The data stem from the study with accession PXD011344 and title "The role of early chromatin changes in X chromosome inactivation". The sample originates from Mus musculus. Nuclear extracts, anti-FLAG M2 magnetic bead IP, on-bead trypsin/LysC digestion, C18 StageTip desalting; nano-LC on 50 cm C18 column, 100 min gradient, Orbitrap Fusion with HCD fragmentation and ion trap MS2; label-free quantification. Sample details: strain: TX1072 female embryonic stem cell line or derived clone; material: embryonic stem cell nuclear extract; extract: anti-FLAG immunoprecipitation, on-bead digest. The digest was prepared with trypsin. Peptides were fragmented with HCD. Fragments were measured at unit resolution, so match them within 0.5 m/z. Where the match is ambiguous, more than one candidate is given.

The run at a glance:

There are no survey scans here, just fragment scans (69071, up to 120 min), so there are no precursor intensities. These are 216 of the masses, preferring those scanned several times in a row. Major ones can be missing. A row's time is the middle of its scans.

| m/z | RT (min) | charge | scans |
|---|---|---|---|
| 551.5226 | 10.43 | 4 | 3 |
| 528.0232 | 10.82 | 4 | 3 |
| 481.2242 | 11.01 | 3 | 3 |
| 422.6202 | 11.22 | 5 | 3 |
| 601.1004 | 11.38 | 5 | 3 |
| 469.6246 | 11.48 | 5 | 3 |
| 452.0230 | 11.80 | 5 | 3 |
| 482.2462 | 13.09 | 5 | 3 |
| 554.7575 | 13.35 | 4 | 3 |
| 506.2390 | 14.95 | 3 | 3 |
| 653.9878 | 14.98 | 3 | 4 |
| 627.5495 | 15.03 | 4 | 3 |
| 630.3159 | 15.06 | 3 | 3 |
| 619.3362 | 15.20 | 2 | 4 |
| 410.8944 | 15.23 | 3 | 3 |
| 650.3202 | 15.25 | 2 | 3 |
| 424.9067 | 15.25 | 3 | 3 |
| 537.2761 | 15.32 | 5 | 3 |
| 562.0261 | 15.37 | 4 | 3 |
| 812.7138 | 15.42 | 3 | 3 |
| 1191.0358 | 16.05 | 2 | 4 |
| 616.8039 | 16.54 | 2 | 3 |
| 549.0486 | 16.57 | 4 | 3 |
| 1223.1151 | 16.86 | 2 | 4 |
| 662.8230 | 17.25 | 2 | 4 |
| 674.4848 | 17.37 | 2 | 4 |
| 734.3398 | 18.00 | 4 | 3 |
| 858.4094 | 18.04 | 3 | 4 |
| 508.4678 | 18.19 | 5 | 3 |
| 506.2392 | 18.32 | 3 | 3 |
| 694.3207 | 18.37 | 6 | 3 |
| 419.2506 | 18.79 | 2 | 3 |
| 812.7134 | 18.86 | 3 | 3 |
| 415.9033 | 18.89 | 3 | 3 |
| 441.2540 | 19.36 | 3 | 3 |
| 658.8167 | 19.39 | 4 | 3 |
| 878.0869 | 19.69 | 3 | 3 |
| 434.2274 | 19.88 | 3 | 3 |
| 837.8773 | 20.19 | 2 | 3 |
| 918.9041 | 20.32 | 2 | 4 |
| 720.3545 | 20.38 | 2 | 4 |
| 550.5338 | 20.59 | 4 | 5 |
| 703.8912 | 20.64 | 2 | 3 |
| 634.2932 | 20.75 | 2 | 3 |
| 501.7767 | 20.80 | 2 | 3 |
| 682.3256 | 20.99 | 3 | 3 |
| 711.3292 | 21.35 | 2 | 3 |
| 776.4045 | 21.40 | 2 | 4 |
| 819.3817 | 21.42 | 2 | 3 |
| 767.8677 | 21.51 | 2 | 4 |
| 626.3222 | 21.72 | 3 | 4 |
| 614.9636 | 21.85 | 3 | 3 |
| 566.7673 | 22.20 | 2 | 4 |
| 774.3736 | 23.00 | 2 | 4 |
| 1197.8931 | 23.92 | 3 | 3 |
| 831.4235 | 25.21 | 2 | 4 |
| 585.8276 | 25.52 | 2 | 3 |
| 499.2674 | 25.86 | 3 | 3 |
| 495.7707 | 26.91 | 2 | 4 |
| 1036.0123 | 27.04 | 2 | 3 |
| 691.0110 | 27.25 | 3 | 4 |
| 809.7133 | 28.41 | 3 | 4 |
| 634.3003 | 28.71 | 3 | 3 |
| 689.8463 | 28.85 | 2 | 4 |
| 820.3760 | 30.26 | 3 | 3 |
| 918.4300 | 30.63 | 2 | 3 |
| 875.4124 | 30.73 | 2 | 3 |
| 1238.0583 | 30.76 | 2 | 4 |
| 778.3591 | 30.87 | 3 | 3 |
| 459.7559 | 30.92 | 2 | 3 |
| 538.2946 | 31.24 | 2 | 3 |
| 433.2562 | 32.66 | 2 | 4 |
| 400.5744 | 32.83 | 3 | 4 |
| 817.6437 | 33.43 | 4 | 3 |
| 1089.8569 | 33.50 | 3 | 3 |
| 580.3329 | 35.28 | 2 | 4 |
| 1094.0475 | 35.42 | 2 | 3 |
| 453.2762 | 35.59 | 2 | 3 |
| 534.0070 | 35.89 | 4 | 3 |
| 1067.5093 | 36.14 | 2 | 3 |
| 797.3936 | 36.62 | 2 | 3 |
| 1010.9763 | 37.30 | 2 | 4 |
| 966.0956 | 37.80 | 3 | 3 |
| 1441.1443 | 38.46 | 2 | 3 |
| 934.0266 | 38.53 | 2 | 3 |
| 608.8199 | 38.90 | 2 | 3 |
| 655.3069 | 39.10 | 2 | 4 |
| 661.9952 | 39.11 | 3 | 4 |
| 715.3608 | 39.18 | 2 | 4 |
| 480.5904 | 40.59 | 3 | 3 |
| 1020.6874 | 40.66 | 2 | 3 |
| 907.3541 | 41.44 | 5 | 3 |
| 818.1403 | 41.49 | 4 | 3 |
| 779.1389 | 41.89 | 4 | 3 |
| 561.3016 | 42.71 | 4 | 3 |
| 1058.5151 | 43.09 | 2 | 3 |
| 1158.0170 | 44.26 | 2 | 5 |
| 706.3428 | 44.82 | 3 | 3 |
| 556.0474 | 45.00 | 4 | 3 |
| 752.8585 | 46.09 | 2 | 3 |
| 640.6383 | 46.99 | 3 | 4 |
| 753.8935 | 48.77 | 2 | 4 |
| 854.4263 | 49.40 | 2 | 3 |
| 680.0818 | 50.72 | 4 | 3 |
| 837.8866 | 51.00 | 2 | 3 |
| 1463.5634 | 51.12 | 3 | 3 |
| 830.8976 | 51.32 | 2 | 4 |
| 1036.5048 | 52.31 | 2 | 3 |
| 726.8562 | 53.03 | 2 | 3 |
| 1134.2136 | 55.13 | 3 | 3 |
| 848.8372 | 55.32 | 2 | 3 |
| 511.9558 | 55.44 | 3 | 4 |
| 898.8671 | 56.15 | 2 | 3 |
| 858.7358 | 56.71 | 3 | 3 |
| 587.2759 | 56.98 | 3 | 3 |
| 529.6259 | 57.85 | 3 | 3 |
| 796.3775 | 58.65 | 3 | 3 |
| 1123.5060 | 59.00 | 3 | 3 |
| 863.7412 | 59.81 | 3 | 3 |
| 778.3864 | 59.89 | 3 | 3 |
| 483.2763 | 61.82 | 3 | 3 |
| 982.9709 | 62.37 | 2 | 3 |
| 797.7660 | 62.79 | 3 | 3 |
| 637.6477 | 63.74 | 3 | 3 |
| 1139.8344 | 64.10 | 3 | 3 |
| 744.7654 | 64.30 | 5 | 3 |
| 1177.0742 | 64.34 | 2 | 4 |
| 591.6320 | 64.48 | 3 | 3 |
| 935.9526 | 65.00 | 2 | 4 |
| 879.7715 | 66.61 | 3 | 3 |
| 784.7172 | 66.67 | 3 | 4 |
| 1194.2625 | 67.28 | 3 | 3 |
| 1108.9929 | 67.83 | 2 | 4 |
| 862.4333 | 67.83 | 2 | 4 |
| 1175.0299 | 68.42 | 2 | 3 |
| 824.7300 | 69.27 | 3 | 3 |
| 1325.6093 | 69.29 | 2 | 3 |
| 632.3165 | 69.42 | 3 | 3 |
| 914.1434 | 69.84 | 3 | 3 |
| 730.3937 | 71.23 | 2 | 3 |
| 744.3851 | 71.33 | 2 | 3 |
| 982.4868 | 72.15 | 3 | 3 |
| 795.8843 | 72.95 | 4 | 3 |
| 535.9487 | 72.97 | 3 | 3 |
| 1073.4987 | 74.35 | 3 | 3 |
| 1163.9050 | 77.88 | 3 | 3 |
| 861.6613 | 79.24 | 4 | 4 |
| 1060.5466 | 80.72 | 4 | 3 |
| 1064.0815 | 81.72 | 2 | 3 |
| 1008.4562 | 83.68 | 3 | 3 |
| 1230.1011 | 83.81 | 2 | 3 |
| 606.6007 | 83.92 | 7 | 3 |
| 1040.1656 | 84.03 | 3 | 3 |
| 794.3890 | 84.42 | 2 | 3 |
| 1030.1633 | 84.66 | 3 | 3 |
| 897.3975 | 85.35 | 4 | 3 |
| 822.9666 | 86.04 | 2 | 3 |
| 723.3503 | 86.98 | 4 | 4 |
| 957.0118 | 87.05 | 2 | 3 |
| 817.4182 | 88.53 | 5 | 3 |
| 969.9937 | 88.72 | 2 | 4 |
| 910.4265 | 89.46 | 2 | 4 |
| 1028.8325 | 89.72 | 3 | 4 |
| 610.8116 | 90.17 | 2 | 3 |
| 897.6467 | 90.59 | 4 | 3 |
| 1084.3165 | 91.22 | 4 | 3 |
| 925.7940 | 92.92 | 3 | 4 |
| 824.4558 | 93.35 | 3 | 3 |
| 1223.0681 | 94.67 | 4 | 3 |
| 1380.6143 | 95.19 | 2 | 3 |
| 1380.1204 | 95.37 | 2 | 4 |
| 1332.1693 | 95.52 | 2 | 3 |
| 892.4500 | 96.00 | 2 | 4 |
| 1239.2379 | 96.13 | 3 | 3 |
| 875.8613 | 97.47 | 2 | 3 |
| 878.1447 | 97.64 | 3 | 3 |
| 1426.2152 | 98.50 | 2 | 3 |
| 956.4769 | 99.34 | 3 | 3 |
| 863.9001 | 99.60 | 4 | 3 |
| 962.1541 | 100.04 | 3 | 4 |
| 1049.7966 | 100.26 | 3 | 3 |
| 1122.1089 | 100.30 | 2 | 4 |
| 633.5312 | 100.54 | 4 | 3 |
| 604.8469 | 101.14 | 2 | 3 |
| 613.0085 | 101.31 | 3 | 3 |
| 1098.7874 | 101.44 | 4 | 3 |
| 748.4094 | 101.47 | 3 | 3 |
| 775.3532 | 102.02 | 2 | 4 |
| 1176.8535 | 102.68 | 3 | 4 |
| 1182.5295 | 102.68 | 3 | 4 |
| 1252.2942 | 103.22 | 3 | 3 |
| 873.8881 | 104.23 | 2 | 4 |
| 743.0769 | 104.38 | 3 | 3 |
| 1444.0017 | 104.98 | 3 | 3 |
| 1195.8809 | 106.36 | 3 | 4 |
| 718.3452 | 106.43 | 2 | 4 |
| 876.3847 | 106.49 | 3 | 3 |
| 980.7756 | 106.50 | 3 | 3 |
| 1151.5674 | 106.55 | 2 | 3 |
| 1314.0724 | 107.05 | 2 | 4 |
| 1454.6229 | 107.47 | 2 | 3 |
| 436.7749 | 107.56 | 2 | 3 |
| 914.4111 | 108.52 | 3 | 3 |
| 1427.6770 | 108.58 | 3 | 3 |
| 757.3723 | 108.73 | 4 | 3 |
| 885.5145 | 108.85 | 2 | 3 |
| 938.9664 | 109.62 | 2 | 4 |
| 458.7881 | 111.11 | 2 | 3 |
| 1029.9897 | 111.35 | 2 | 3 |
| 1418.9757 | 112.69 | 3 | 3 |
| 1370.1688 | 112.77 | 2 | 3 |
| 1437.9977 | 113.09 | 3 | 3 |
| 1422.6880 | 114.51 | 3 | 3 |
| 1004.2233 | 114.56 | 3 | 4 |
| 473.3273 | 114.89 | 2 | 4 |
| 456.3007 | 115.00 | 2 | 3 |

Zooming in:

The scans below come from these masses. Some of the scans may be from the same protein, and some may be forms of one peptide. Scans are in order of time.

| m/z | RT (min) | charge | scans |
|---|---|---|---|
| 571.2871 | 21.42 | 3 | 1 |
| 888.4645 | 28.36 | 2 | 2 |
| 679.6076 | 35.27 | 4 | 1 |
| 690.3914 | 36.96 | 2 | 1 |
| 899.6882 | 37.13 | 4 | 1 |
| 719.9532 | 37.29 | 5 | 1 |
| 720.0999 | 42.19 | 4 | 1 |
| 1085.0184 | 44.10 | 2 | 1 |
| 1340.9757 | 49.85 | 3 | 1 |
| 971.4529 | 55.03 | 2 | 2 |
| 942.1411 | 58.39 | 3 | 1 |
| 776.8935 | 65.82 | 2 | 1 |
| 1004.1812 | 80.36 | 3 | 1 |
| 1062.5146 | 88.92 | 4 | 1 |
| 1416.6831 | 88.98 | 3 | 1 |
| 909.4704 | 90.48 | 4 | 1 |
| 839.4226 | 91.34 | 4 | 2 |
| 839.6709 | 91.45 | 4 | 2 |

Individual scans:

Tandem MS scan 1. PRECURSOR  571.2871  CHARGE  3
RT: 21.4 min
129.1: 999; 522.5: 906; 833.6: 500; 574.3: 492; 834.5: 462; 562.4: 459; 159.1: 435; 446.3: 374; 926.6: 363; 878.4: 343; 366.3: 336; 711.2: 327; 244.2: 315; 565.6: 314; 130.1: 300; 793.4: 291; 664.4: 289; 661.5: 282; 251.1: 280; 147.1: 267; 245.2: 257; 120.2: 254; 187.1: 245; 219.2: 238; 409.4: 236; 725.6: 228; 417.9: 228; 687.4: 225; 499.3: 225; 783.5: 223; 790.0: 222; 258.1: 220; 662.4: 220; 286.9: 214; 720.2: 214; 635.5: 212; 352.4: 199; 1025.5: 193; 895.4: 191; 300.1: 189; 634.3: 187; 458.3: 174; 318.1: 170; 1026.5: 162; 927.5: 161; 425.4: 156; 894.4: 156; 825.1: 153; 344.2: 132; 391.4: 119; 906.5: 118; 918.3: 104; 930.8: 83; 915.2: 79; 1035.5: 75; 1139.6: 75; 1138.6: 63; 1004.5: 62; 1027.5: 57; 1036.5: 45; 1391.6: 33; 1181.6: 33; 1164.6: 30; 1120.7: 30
Explained peaks: y1 147.1; y4 446.3; y5 574.3; y6 687.4; y6++ 344.2; y7++ 417.9; y10 1181.6; y12++ 720.2; b2 159.1; b6 634.3; b7++ 366.3; b8 878.4; b9 1025.5; b10 1138.6; b14++ 783.5; y1-H2O 129.1; y2-NH3 258.1; y10-NH3 1164.6; b10-H2O 1120.7; prec-H2O+++ 565.6; imm F 120.2
Assignment: TGDKECPFFIKGNQK (confidence 0.99)
Protein: Retinitis pigmentosa 9 protein homolog (rp9, P97762)

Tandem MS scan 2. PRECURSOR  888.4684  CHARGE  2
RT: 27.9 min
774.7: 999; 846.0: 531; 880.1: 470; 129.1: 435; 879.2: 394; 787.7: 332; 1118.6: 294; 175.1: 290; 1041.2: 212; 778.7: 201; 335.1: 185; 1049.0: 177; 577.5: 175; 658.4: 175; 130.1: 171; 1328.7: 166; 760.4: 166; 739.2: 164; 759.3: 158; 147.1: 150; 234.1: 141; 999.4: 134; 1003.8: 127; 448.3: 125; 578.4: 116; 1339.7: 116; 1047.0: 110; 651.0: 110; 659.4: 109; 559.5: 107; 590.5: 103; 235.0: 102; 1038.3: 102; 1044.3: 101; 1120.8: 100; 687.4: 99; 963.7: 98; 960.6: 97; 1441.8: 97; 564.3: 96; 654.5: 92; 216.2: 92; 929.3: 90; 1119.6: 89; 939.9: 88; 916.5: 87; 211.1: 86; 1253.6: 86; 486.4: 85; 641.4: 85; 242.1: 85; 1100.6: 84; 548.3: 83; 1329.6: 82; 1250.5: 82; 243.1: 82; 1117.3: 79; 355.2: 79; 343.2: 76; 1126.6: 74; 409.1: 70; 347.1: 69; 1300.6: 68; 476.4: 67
Explained peaks: y1 147.1; y2 234.1; y3 335.1; y4 448.3; y6 658.4; y7 759.3; y11 1119.6; b10 1118.6; b12 1328.7; b13 1441.8; y1-H2O 129.1; y6-NH3 641.4; b3-NH3 355.2; b9-H2O 999.4; b10-H2O 1100.6; a12 1300.6; a2 or y2-H2O 216.2; prec-H2O++ 879.2; b12 isotope 1329.6
Assignment: WGQREATTSTPLLTSK (confidence 0.99)
Protein: Nuclear valosin-containing protein-like (Nvl, Q9DBY8)

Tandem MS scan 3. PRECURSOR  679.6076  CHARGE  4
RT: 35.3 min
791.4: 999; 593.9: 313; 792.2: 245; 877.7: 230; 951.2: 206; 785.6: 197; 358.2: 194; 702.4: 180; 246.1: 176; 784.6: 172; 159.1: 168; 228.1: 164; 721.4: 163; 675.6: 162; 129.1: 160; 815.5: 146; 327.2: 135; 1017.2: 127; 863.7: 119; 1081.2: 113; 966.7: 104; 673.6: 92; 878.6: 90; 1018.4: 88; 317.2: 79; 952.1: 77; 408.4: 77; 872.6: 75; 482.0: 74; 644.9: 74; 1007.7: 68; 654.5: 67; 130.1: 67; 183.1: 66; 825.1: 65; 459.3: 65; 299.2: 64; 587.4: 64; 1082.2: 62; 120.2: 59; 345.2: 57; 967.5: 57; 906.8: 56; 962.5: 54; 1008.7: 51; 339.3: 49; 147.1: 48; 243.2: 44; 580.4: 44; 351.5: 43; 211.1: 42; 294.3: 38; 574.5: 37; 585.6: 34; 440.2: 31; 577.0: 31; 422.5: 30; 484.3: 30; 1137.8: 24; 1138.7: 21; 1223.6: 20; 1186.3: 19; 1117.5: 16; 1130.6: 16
Explained peaks: y1 147.1; y4 358.2; y5 459.3; y6 587.4; y6++ 294.3; y7 702.4; y8 815.5; y8++ 408.4; y9 962.5; y9++ 482.0; y18++ 966.7; y19++ 1017.2; y20++ 1081.2; y20+++ 721.4; y21++ 1137.8; y22+++ 791.4; b3 246.1; b4 345.2; b17++ 877.7; b18++ 951.2; b19++ 1007.7; y1-H2O 129.1; y3-H2O 243.2; y10-H2O 1130.6; b3-H2O 228.1; b4-H2O 327.2; a4 317.2; b16++ or b8 784.6; imm F 120.2
Assignment: TGSVPLKTPARESEGGWFIDKTPGGK (confidence 0.99)
Protein: Nuclear valosin-containing protein-like (Nvl, Q9DBY8)

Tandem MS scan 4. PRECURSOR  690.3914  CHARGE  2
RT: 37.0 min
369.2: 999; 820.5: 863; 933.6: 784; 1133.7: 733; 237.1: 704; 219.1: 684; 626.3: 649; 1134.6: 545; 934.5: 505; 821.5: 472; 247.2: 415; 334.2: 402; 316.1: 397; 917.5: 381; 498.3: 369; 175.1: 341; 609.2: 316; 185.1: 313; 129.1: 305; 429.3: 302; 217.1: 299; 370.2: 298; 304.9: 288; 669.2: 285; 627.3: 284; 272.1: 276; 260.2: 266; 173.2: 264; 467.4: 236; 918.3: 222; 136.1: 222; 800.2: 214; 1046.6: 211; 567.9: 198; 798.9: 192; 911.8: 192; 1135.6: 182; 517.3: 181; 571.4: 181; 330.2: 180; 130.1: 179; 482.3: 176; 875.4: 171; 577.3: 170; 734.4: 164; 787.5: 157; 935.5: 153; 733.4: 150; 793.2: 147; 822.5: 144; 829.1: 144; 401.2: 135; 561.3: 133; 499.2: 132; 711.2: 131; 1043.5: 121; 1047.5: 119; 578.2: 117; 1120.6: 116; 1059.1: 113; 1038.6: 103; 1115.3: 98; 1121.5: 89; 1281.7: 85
Explained peaks: y2 260.2; y4 517.3; y6 733.4; y7 820.5; y8 933.6; y8++ 467.4; y9 1046.6; y10 1133.7; b2 247.2; b3 334.2; b7 734.4; b10 1120.6; y1-H2O 129.1; b3-H2O 316.1; b4-H2O 429.3; a2 219.1; y7 isotope 821.5; y8 isotope 934.5; y9 isotope 1047.5; b10 isotope 1121.5; y10 isotope 1134.6
Assignment: VFSIISSEKELK (confidence 0.99)
Protein: Nuclear valosin-containing protein-like (Nvl, Q9DBY8)

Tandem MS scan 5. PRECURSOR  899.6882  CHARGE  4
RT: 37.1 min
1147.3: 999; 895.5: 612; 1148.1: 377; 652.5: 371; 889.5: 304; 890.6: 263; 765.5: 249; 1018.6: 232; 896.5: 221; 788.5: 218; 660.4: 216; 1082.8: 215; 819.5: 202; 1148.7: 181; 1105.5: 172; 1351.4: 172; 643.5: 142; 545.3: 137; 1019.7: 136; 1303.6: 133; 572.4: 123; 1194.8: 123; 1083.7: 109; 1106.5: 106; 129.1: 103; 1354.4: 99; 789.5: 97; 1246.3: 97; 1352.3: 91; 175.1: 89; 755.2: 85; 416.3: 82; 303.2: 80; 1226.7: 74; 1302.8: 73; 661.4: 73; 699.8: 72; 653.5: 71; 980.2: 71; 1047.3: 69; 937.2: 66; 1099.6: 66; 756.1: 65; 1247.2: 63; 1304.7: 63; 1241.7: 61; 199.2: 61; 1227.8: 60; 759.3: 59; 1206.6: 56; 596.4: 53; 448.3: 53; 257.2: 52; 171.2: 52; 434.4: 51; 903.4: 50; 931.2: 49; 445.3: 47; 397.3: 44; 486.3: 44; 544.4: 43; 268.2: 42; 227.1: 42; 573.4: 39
Explained peaks: y1 175.1; y2 303.2; y3 416.3; y4 545.3; y5 660.4; y6 788.5; y7 889.5; y7++ 445.3; y9 1105.5; y10 1206.6; y11 1303.6; y11++ 652.5; y17++ 980.2; y21++ 1194.8; y23++ 1302.8; y24++ 1351.4; b2 257.2; b2++ 129.1; b5 596.4; b8++ 448.3; b14++ 755.2; b15++ 819.5; b19++ 1047.3; b20++ 1082.8; b21++ 1147.3; b23++ 1246.3; b25++ 1354.4; y19-H2O++ 1099.6; b7-NH3 765.5; b18++ or y8 1018.6; y5 isotope 661.4; y6 isotope 789.5; y9 isotope 1106.5; y11 isotope 1304.7
Assignment: KKPEIEGLPSEGDQEERLGAEPTSETQDELQR (confidence 0.99)
Protein: Nuclear valosin-containing protein-like (Nvl, Q9DBY8)

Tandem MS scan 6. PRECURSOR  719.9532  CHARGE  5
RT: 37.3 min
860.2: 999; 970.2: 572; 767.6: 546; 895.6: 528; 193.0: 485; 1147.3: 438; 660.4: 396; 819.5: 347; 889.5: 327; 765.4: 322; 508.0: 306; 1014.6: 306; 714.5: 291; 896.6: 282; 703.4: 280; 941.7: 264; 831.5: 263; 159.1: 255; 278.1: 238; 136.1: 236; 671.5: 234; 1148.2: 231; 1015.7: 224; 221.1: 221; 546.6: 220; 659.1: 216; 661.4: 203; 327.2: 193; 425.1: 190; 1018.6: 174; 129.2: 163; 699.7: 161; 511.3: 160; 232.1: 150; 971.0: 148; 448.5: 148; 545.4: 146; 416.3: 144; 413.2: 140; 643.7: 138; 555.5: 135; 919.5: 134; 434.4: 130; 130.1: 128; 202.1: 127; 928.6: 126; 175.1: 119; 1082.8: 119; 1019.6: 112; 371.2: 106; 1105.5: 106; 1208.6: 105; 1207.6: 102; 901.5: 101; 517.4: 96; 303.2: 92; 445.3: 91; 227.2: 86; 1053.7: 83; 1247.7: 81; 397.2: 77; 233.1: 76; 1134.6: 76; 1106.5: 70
The same neutral mass as scan 5, in a different charge state and at about the same time. Recurring here: scan 5's y1, y2, y3, y4, y5, y7, y7++ and y9.
Explained peaks: y1 175.1; y2 303.2; y3 416.3; y4 545.4; y5 660.4; y7 889.5; y7++ 445.3; y9 1105.5; y24+++ 901.5; b2++ 129.2; b8 895.6; b8++ 448.5; b11 1208.6; b15++ 819.5; b20++ 1082.8; b21++ 1147.3; b24+++ 860.2; b12-H2O 1247.7; b21+++ or b7-NH3 765.4; y8 or b18++ 1018.6; y5 isotope 661.4; b8 isotope 896.6; y9 isotope 1106.5
Assignment: KKPEIEGLPSEGDQEERLGAEPTSETQDELQR (confidence 0.90)
Protein: Nuclear valosin-containing protein-like (Nvl, Q9DBY8)

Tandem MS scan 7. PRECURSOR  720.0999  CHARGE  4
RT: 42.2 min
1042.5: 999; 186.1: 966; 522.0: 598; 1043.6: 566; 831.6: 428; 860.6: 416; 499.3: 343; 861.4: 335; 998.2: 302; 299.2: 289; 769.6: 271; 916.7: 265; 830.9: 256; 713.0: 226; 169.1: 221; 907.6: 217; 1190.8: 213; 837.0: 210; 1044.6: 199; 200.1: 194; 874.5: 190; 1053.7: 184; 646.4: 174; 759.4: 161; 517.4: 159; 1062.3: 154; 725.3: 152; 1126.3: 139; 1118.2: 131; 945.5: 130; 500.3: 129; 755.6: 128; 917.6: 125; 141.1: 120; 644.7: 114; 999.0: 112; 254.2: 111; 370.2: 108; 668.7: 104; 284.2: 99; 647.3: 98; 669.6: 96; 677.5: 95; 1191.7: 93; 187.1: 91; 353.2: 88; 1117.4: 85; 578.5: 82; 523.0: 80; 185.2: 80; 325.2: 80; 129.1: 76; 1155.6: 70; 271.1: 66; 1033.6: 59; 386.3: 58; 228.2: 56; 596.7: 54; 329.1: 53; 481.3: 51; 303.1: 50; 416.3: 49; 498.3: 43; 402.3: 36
Explained peaks: y2 303.1; y3 416.3; y4 517.4; y5 646.4; y6 759.4; y7 874.5; y8 945.5; y9 1042.5; y9++ 522.0; y10 1155.6; y10++ 578.5; y16++ 916.7; y17++ 998.2; y18++ 1062.3; y19++ 1126.3; y20++ 1190.8; y21+++ 837.0; y22+++ 860.6; b2 186.1; b3 299.2; b4 370.2; b5 498.3; b18+++ 668.7; y4-H2O 499.3; y16-H2O++ 907.6; b2-NH3 169.1; b4-NH3 353.2; b5-NH3 481.3; a3 271.1; y9 isotope 1043.6
Assignment: ANIAQEQQYGSHEEHLPADLETLQR (confidence 0.99)
Protein: Gap junction gamma-1 protein (Gjc1, P28229)

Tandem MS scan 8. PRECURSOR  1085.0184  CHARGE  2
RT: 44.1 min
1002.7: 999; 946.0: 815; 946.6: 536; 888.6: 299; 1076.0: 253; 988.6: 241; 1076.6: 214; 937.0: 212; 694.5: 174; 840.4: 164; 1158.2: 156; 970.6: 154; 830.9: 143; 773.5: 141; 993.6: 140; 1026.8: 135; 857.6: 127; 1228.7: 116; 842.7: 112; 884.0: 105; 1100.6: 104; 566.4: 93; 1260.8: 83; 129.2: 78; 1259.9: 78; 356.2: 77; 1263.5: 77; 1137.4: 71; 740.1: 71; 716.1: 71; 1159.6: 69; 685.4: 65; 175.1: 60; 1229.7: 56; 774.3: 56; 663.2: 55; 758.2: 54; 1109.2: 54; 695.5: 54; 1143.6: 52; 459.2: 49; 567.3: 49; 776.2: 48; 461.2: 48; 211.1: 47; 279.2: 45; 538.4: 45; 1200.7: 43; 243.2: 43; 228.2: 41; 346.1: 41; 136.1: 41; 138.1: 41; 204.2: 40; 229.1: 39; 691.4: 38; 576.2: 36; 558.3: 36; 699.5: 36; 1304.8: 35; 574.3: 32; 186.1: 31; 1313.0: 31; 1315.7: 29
Explained peaks: y2 279.2; b2 228.2; b3 356.2; b5 566.4; b6 694.5; b7 857.6; b8 970.6; b10 1228.7; b11 1315.7; b13++ 773.5; b14++ 830.9; b15++ 888.6; b16++ 946.0; b17++ 1002.7; b2-NH3 211.1; b7-NH3 840.4; b17-H2O++ 993.6; a5 538.4; prec-H2O++ 1076.0; imm Y 136.1; b6 isotope 695.5; b10 isotope 1229.7
Assignment: ARKPIKYLEESDDDDDLF (confidence 0.99)
Protein: DNA topoisomerase 2-alpha (Top2a, Q01320)

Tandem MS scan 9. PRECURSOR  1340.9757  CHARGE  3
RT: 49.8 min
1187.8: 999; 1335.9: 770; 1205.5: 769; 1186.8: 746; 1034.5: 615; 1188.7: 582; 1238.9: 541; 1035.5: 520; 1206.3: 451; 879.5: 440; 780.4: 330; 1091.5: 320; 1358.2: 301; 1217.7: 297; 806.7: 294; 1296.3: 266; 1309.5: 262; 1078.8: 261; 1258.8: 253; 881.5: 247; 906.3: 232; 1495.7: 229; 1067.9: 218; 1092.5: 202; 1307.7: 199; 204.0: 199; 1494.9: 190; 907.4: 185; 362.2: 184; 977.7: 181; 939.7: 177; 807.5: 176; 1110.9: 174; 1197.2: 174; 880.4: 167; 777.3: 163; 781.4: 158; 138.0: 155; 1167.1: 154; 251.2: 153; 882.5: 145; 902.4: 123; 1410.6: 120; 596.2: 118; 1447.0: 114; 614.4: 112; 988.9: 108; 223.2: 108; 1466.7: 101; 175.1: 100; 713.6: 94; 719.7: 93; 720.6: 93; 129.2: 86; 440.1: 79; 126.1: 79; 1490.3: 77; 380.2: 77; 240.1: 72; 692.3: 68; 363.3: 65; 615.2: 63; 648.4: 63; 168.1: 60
Explained peaks: y1 175.1; y7 780.4; y8 879.5; y8++ 440.1; y10 1091.5; y12 1307.7; y17++ 939.7; b2 251.2; b2++ 126.1; b3 380.2; b5 614.4; b6 777.3; b7 906.3; b8 1034.5; b12++ 692.3; b25+++ 977.7; b3-H2O 362.2; a2 223.2; b3-H2O isotope 363.3; y7 isotope 781.4; y8 isotope 880.4; y10 isotope 1092.5
Assignment: HLESFYEKPPPGFIKEDETKPEDCIPDVPGNEHAR (confidence 0.90)
Protein: Retinitis pigmentosa 9 protein homolog (rp9, P97762)

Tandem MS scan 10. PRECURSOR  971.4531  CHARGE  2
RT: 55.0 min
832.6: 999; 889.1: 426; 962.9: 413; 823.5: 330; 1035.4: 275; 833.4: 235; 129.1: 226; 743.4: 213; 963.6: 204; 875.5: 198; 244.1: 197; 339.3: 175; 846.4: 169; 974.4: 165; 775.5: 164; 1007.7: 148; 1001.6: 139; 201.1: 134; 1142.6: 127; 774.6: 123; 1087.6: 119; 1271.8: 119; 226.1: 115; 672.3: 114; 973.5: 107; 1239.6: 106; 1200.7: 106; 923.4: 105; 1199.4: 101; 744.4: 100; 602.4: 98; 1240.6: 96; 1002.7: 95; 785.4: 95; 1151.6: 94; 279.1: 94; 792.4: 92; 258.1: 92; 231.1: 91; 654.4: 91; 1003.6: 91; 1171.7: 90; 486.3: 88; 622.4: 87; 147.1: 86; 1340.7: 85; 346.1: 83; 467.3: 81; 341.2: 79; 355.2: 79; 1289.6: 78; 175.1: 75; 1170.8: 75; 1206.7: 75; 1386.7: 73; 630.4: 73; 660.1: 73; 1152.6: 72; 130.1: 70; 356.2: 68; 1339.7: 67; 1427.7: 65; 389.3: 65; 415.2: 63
Compared with scan 8, this peptide measures about 227.13 Da lighter. Recurring here: that scan's y2. Shifted by that mass: that scan's b5 to 339.3 (b3 here), b6 to 467.3 (b4 here), b7 to 630.4 (b5 here), b8 to 743.4 (b6 here), b10 to 1001.6 (b8 here).
Explained peaks: y2 279.1; y10 1199.4; b2 226.1; b3 339.3; b4 467.3; b5 630.4; b6 743.4; b8 1001.6; b14++ 832.6; b15++ 889.1; b14-H2O++ 823.5; a5 or b10++ 602.4; prec-H2O++ 962.9; b6 isotope 744.4; b8 isotope 1002.7
Assignment: KPIKYLEESDDDDDLF (confidence 0.99)
Protein: DNA topoisomerase 2-alpha (Top2a, Q01320)

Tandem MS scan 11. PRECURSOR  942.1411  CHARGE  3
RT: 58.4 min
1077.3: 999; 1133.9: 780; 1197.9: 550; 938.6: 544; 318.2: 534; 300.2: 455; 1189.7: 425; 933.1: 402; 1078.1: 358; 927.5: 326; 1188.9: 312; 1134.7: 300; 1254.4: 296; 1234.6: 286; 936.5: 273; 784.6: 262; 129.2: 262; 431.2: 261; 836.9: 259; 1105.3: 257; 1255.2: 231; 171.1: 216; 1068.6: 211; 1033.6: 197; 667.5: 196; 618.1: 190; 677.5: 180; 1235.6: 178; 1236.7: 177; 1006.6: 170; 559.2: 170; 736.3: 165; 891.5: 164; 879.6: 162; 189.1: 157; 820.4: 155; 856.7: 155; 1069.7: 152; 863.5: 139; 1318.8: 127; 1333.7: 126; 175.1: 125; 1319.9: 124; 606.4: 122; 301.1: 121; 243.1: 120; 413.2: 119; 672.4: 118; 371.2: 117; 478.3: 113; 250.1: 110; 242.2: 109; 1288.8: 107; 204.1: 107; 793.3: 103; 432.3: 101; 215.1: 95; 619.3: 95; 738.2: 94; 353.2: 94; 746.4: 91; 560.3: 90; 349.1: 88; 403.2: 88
Explained peaks: y2 250.1; y3 349.1; y3++ 175.1; y4 478.3; y5 606.4; y7 820.4; y8 891.5; y9 1006.6; y12 1234.6; y12++ 618.1; y13 1333.7; y13++ 667.5; y19++ 1033.6; y20++ 1077.3; y21++ 1133.9; y22++ 1197.9; y23++ 1254.4; y24++ 1318.8; y24+++ 879.6; b2 189.1; b3 318.2; b4 431.2; b5 559.2; b6 672.4; b13++ 746.4; y1-H2O 129.2; b2-H2O 171.1; b3-H2O 300.2; b4-H2O 413.2; a4 403.2; prec-H2O+++ 936.5; b4 isotope 432.3; y12 isotope 1235.6
Assignment: STELQISNVKFEDVGGNDATLKEVCK (confidence 0.99)
Protein: Nuclear valosin-containing protein-like (Nvl, Q9DBY8)

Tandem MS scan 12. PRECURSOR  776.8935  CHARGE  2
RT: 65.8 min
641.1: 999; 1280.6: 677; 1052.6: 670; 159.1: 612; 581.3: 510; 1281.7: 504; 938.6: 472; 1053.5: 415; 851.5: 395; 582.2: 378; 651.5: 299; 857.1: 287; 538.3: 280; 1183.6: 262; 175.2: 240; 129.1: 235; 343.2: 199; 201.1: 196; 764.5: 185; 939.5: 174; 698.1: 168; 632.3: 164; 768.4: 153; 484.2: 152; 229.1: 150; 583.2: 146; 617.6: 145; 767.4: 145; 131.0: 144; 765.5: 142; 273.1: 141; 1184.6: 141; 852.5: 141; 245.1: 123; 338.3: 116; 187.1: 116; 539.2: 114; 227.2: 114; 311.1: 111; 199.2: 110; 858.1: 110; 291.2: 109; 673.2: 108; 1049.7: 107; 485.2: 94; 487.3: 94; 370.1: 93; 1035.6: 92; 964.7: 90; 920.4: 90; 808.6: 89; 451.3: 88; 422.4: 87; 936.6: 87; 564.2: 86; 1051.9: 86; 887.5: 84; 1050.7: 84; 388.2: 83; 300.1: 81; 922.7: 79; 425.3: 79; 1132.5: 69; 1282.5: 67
Explained peaks: y1 175.2; y2 338.3; y3 451.3; y4 538.3; y5 651.5; y6 764.5; y7 851.5; y8 938.6; y9 1052.6; y10 1183.6; y11 1280.6; y11++ 641.1; y12++ 698.1; b2 159.1; b3 273.1; b4 370.1; y9-NH3 1035.6; b5-NH3 484.2; a2 131.0; a3 245.1; y4 isotope 539.2; y7 isotope 852.5; y8 isotope 939.5; y9 isotope 1053.5; y10 isotope 1184.6; y11 isotope 1281.7
Assignment: SANPMNSSLLSLYR (confidence 0.99)
Protein: Nuclear valosin-containing protein-like (Nvl, Q9DBY8)

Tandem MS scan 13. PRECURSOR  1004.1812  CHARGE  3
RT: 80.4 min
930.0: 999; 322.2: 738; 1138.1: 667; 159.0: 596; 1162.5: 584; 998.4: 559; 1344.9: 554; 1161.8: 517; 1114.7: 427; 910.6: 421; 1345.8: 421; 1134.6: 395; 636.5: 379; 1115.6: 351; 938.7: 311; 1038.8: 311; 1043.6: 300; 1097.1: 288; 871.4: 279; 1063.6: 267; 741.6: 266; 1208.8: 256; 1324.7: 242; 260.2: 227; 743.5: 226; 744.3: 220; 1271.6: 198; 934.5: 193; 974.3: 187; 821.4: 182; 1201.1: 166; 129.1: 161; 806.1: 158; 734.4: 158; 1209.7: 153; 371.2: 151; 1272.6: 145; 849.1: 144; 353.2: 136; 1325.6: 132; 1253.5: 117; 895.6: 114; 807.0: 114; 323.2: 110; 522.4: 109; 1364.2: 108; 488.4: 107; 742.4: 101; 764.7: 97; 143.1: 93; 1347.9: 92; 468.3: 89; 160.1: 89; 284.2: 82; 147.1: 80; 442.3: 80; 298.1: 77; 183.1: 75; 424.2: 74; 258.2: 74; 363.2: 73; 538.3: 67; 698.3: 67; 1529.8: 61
Explained peaks: y2 322.2; y4 538.3; y6 734.4; y7 821.4; y8 934.5; y9 1063.6; y10 1134.6; y11 1271.6; y11++ 636.5; y13++ 741.6; y23++ 1364.2; b3 284.2; b13 1529.8; b16++ 938.7; b18++ 1038.8; y11-H2O 1253.5; b16-H2O++ 930.0; a2 143.1; a4 or b7++ 371.2; b11 or b24++ 1344.9; prec-H2O+++ 998.4; imm W 159.0; y11 isotope 1272.6
Assignment: AVIDLNNRWFN(+0.98)GQPIHAELSPVTDFR (confidence 0.70); AVIDLNNRWFNGQ(+0.98)PIHAELSPVTDFR (confidence 0.05); AVIDLNNRWFNGQPIHAELSPVTDFR via the M+1 peak (confidence 0.05); anything else (confidence 0.20)
Protein: Splicing factor U2AF 35 kDa subunit (U2af1, Q9D883)

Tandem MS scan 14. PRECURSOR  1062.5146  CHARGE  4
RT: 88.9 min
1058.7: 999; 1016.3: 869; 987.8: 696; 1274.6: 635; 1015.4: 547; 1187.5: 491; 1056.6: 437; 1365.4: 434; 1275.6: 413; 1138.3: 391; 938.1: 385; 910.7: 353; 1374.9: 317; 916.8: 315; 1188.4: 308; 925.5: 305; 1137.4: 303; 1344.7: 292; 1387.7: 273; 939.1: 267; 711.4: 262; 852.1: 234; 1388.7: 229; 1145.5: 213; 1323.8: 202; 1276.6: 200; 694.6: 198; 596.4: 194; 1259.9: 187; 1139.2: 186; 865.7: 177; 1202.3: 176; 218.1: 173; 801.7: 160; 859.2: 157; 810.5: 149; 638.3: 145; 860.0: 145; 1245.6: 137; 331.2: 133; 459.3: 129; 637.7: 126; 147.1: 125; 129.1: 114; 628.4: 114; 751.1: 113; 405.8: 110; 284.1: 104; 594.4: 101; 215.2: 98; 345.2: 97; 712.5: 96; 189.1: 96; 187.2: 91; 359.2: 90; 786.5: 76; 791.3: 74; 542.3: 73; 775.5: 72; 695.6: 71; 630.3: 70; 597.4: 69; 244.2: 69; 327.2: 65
Explained peaks: y1 147.1; y2 218.1; y4 459.3; y5 596.4; y6 711.4; y7 810.5; y7++ 405.8; y8 925.5; y9 1056.6; y10++ 594.4; y11 1274.6; y12 1387.7; y12++ 694.6; y13++ 751.1; y16++ 865.7; y21++ 1137.4; b2 189.1; b4 359.2; b12 1245.6; b13 1344.7; b16++ 852.1; b18++ 938.1; b19++ 987.8; b22++ 1145.5; b23++ 1202.3; b24++ 1259.9; b25+++ 859.2; b26++ 1323.8; b27+++ 916.8; y1-H2O 129.1; b3-H2O 284.1; a6 542.3; y3 or a4 331.2; y14++ or b23+++ 801.7; y10 or y22++ 1187.5; y5 isotope 597.4; y11 isotope 1275.6; y12 isotope 1388.7
Assignment: TSLGPNGLDKMMVDKDGDVTITNDGATILSMMDVDHQIAK (confidence 0.99)
Protein: T-complex protein 1 subunit epsilon (Cct5, P80316)

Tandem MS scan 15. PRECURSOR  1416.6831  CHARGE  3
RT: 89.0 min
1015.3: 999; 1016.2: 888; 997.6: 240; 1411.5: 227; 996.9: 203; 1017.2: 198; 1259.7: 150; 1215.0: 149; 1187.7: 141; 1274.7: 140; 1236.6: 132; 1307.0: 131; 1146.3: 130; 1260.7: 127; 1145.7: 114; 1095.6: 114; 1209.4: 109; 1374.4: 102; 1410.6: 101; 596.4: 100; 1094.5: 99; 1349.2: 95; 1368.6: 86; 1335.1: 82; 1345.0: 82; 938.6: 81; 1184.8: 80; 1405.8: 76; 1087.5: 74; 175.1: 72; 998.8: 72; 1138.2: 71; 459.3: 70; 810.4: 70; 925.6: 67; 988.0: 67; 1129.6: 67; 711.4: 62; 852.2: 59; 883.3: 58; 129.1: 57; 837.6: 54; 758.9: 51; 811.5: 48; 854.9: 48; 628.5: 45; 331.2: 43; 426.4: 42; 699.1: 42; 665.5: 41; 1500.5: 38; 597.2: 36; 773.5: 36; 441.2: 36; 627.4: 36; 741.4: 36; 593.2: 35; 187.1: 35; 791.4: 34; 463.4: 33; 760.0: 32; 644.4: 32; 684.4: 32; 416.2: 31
Explained peaks: y4 459.3; y5 596.4; y6 711.4; y7 810.4; y8 925.6; y8++ 463.4; y10 1187.7; y11 1274.7; b7 627.4; b16++ 852.2; b21++ 1094.5; b24++ 1259.7; b27++ 1374.4; b30-H2O+++ or b30-NH3+++ 1015.3; prec-H2O+++ 1410.6; y5 isotope 597.2
Assignment: TSLGPNGLDKMMVDKDGDVTITNDGATILSMMDVDHQIAK via the M+1 peak (confidence 0.40); TSLGPN(+0.98)GLDKMMVDKDGDVTITNDGATILSMMDVDHQIAK (confidence 0.35); TSLGPNGLDKMMVDKDGDVTITN(+0.98)DGATILSMMDVDHQIAK (confidence 0.10); anything else (confidence 0.15)
Protein: T-complex protein 1 subunit epsilon (Cct5, P80316)

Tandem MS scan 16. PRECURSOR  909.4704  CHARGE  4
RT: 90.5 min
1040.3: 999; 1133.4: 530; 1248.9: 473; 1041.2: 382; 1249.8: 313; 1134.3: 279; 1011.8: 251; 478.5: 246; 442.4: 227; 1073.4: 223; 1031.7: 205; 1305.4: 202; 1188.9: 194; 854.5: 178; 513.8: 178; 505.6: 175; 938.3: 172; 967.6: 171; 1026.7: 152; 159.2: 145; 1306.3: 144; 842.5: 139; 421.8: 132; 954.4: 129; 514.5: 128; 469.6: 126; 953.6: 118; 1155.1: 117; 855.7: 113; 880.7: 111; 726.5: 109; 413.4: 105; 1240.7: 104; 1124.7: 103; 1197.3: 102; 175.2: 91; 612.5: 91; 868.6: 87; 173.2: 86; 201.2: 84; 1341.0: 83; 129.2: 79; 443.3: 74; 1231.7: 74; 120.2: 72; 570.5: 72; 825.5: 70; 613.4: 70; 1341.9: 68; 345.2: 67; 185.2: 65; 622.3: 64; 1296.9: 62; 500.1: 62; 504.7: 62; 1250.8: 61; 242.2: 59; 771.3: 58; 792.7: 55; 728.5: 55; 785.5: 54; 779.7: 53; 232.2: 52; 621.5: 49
Explained peaks: y1 175.2; y3 345.2; y3++ 173.2; y4 442.4; y6 612.5; y7 726.5; y8 854.5; y9 967.6; y16++ 880.7; y18++ 1011.8; y19++ 1040.3; y20++ 1133.4; y21++ 1197.3; y22++ 1248.9; y23++ 1305.4; y24++ 1341.0; b2 242.2; b7 728.5; b8 842.5; b8++ 421.8; b9++ 478.5; b10 1026.7; b10++ 513.8; b11++ 570.5; b8-NH3 825.5; y17++ or b17++ 938.3; imm F 120.2; imm W 159.2; y4 isotope 443.3; y8 isotope 855.7
Assignment: QIKETGANLAICQWGFDDEANHLLLQNGLPAVR (confidence 0.99)
Protein: T-complex protein 1 subunit epsilon (Cct5, P80316)

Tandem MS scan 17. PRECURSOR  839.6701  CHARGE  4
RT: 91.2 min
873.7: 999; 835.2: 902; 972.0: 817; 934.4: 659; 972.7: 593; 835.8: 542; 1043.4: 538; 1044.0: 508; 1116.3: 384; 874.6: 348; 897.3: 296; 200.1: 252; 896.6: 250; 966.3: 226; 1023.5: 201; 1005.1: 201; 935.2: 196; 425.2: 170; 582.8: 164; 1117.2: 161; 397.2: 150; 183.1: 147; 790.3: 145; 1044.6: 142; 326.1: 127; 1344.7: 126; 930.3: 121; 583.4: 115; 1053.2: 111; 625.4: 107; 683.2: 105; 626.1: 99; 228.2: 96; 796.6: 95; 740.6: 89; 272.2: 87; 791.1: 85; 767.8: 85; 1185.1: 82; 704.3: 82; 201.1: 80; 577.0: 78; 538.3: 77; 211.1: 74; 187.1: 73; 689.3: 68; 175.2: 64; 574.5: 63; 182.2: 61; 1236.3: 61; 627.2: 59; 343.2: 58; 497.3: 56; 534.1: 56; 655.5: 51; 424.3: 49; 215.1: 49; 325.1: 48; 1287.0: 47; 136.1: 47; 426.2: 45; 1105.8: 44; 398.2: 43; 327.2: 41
Explained peaks: y1 175.2; y10++ 625.4; y15++ 873.7; y17++ 966.3; y18++ 1023.5; y20++ 1116.3; y21++ 1185.1; y23++ 1287.0; y24++ 1344.7; y25+++ 934.4; y28+++ 1044.0; b2 228.2; b3 343.2; b2-NH3 211.1; b3-H2O 325.1; b3-NH3 326.1; b4-H2O 424.3; b4-NH3 425.2; b5-NH3 538.3; b15-H2O++ 796.6; a2 200.1; prec-H2O++++ 835.2
Assignment: QVDVLIDTCHGEDALPN(+0.98)GLDVTFEVTELRR (confidence 0.90)
Protein: Sorting and assembly machinery component 50 homolog (Samm50, Q8BGH2)

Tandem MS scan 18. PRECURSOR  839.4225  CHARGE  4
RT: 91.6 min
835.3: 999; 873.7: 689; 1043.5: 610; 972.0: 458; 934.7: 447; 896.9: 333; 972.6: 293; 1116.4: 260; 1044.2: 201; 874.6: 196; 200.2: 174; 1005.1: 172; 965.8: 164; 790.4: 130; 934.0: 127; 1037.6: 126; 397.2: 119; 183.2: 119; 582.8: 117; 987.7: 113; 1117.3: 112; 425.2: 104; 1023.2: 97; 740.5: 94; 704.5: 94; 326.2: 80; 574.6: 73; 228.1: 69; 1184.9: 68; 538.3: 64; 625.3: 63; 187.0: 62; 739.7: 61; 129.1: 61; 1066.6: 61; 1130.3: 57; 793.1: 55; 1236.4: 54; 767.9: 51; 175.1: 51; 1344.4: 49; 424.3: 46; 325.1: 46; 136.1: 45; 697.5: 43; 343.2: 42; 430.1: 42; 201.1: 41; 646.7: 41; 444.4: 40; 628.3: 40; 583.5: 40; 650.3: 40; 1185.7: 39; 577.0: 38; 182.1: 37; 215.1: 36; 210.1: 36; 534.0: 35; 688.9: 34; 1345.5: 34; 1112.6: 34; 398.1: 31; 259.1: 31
Against scan 17, this peptide measures about 0.99 Da lighter. The peaks in common include that scan's b3, y1, y10++, y15++, y18++, y20++, y21++ and y24++.
Explained peaks: y1 175.1; y3 444.4; y10++ 625.3; y13++ 767.9; y15++ 873.7; y15+++ 582.8; y17++ 965.8; y18++ 1023.2; y20++ 1116.4; y21++ 1184.9; y21+++ 790.4; y22++ 1236.4; y24++ 1344.4; y24+++ 896.9; y26+++ 972.0; y27+++ 1005.1; y28+++ 1043.5; b2 228.1; b3 343.2; b2-H2O 210.1; b3-H2O 325.1; b3-NH3 326.2; b4-H2O 424.3; b4-NH3 425.2; b5-NH3 538.3; b6-H2O 650.3; b13-H2O++ 704.5; a2 200.2; b9 or b19-NH3++ 987.7; prec-H2O++++ 835.3
Assignment: QVDVLIDTCHGEDALPNGLDVTFEVTELRR (confidence 0.99)
Protein: Sorting and assembly machinery component 50 homolog (Samm50, Q8BGH2)

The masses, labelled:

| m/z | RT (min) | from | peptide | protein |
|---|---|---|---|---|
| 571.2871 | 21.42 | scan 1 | TGDKECPFFIKGNQK | rp9 |
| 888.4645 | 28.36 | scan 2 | WGQREATTSTPLLTSK | Nvl |
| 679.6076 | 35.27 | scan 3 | TGSVPLKTPARESEGGWFIDKTPGGK | Nvl |
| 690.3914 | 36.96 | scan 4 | VFSIISSEKELK | Nvl |
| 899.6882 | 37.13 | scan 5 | KKPEIEGLPSEGDQEERLGAEPTSETQDELQR | Nvl |
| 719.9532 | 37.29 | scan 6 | KKPEIEGLPSEGDQEERLGAEPTSETQDELQR | Nvl |
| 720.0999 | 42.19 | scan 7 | ANIAQEQQYGSHEEHLPADLETLQR | Gjc1 |
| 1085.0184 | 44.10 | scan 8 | ARKPIKYLEESDDDDDLF | Top2a |
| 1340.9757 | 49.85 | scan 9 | HLESFYEKPPPGFIKEDETKPEDCIPDVPGNEHAR | rp9 |
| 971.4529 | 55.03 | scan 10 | KPIKYLEESDDDDDLF | Top2a |
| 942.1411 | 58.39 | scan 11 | STELQISNVKFEDVGGNDATLKEVCK | Nvl |
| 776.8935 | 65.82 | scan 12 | SANPMNSSLLSLYR | Nvl |
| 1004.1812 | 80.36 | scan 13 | AVIDLNNRWFN(+0.98)GQPIHAELSPVTDFR (modification uncertain) | U2af1 |
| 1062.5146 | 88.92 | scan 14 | TSLGPNGLDKMMVDKDGDVTITNDGATILSMMDVDHQIAK | Cct5 |
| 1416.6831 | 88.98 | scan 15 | TSLGPNGLDKMMVDKDGDVTITNDGATILSMMDVDHQIAK via the M+1 peak (modification uncertain) | Cct5 |
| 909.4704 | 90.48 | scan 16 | QIKETGANLAICQWGFDDEANHLLLQNGLPAVR | Cct5 |
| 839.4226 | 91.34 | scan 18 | QVDVLIDTCHGEDALPNGLDVTFEVTELRR | Samm50 |
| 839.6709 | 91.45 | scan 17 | QVDVLIDTCHGEDALPN(+0.98)GLDVTFEVTELRR | Samm50 |

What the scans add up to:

- Scans 1 and 9: 2 peptides of Retinitis pigmentosa 9 protein homolog (rp9, P97762). These scans cover residues 39-73 and 107-121 of its 213 residues.
- Scans 2, 3, 4, 5, 6, 11 and 12: 6 peptides of Nuclear valosin-containing protein-like (Nvl, Q9DBY8). These scans cover residues 62-73, 114-127, 140-181, 253-278 and 498-529 of its 855 residues.
- Scans 8 and 10: 2 peptides of DNA topoisomerase 2-alpha (Top2a, Q01320). These scans cover residues 1511-1528 of its 1528 residues.
- Scans 14, 15 and 16: 2 peptides of T-complex protein 1 subunit epsilon (Cct5, P80316). These scans cover residues 50-89 and 291-323 of its 541 residues.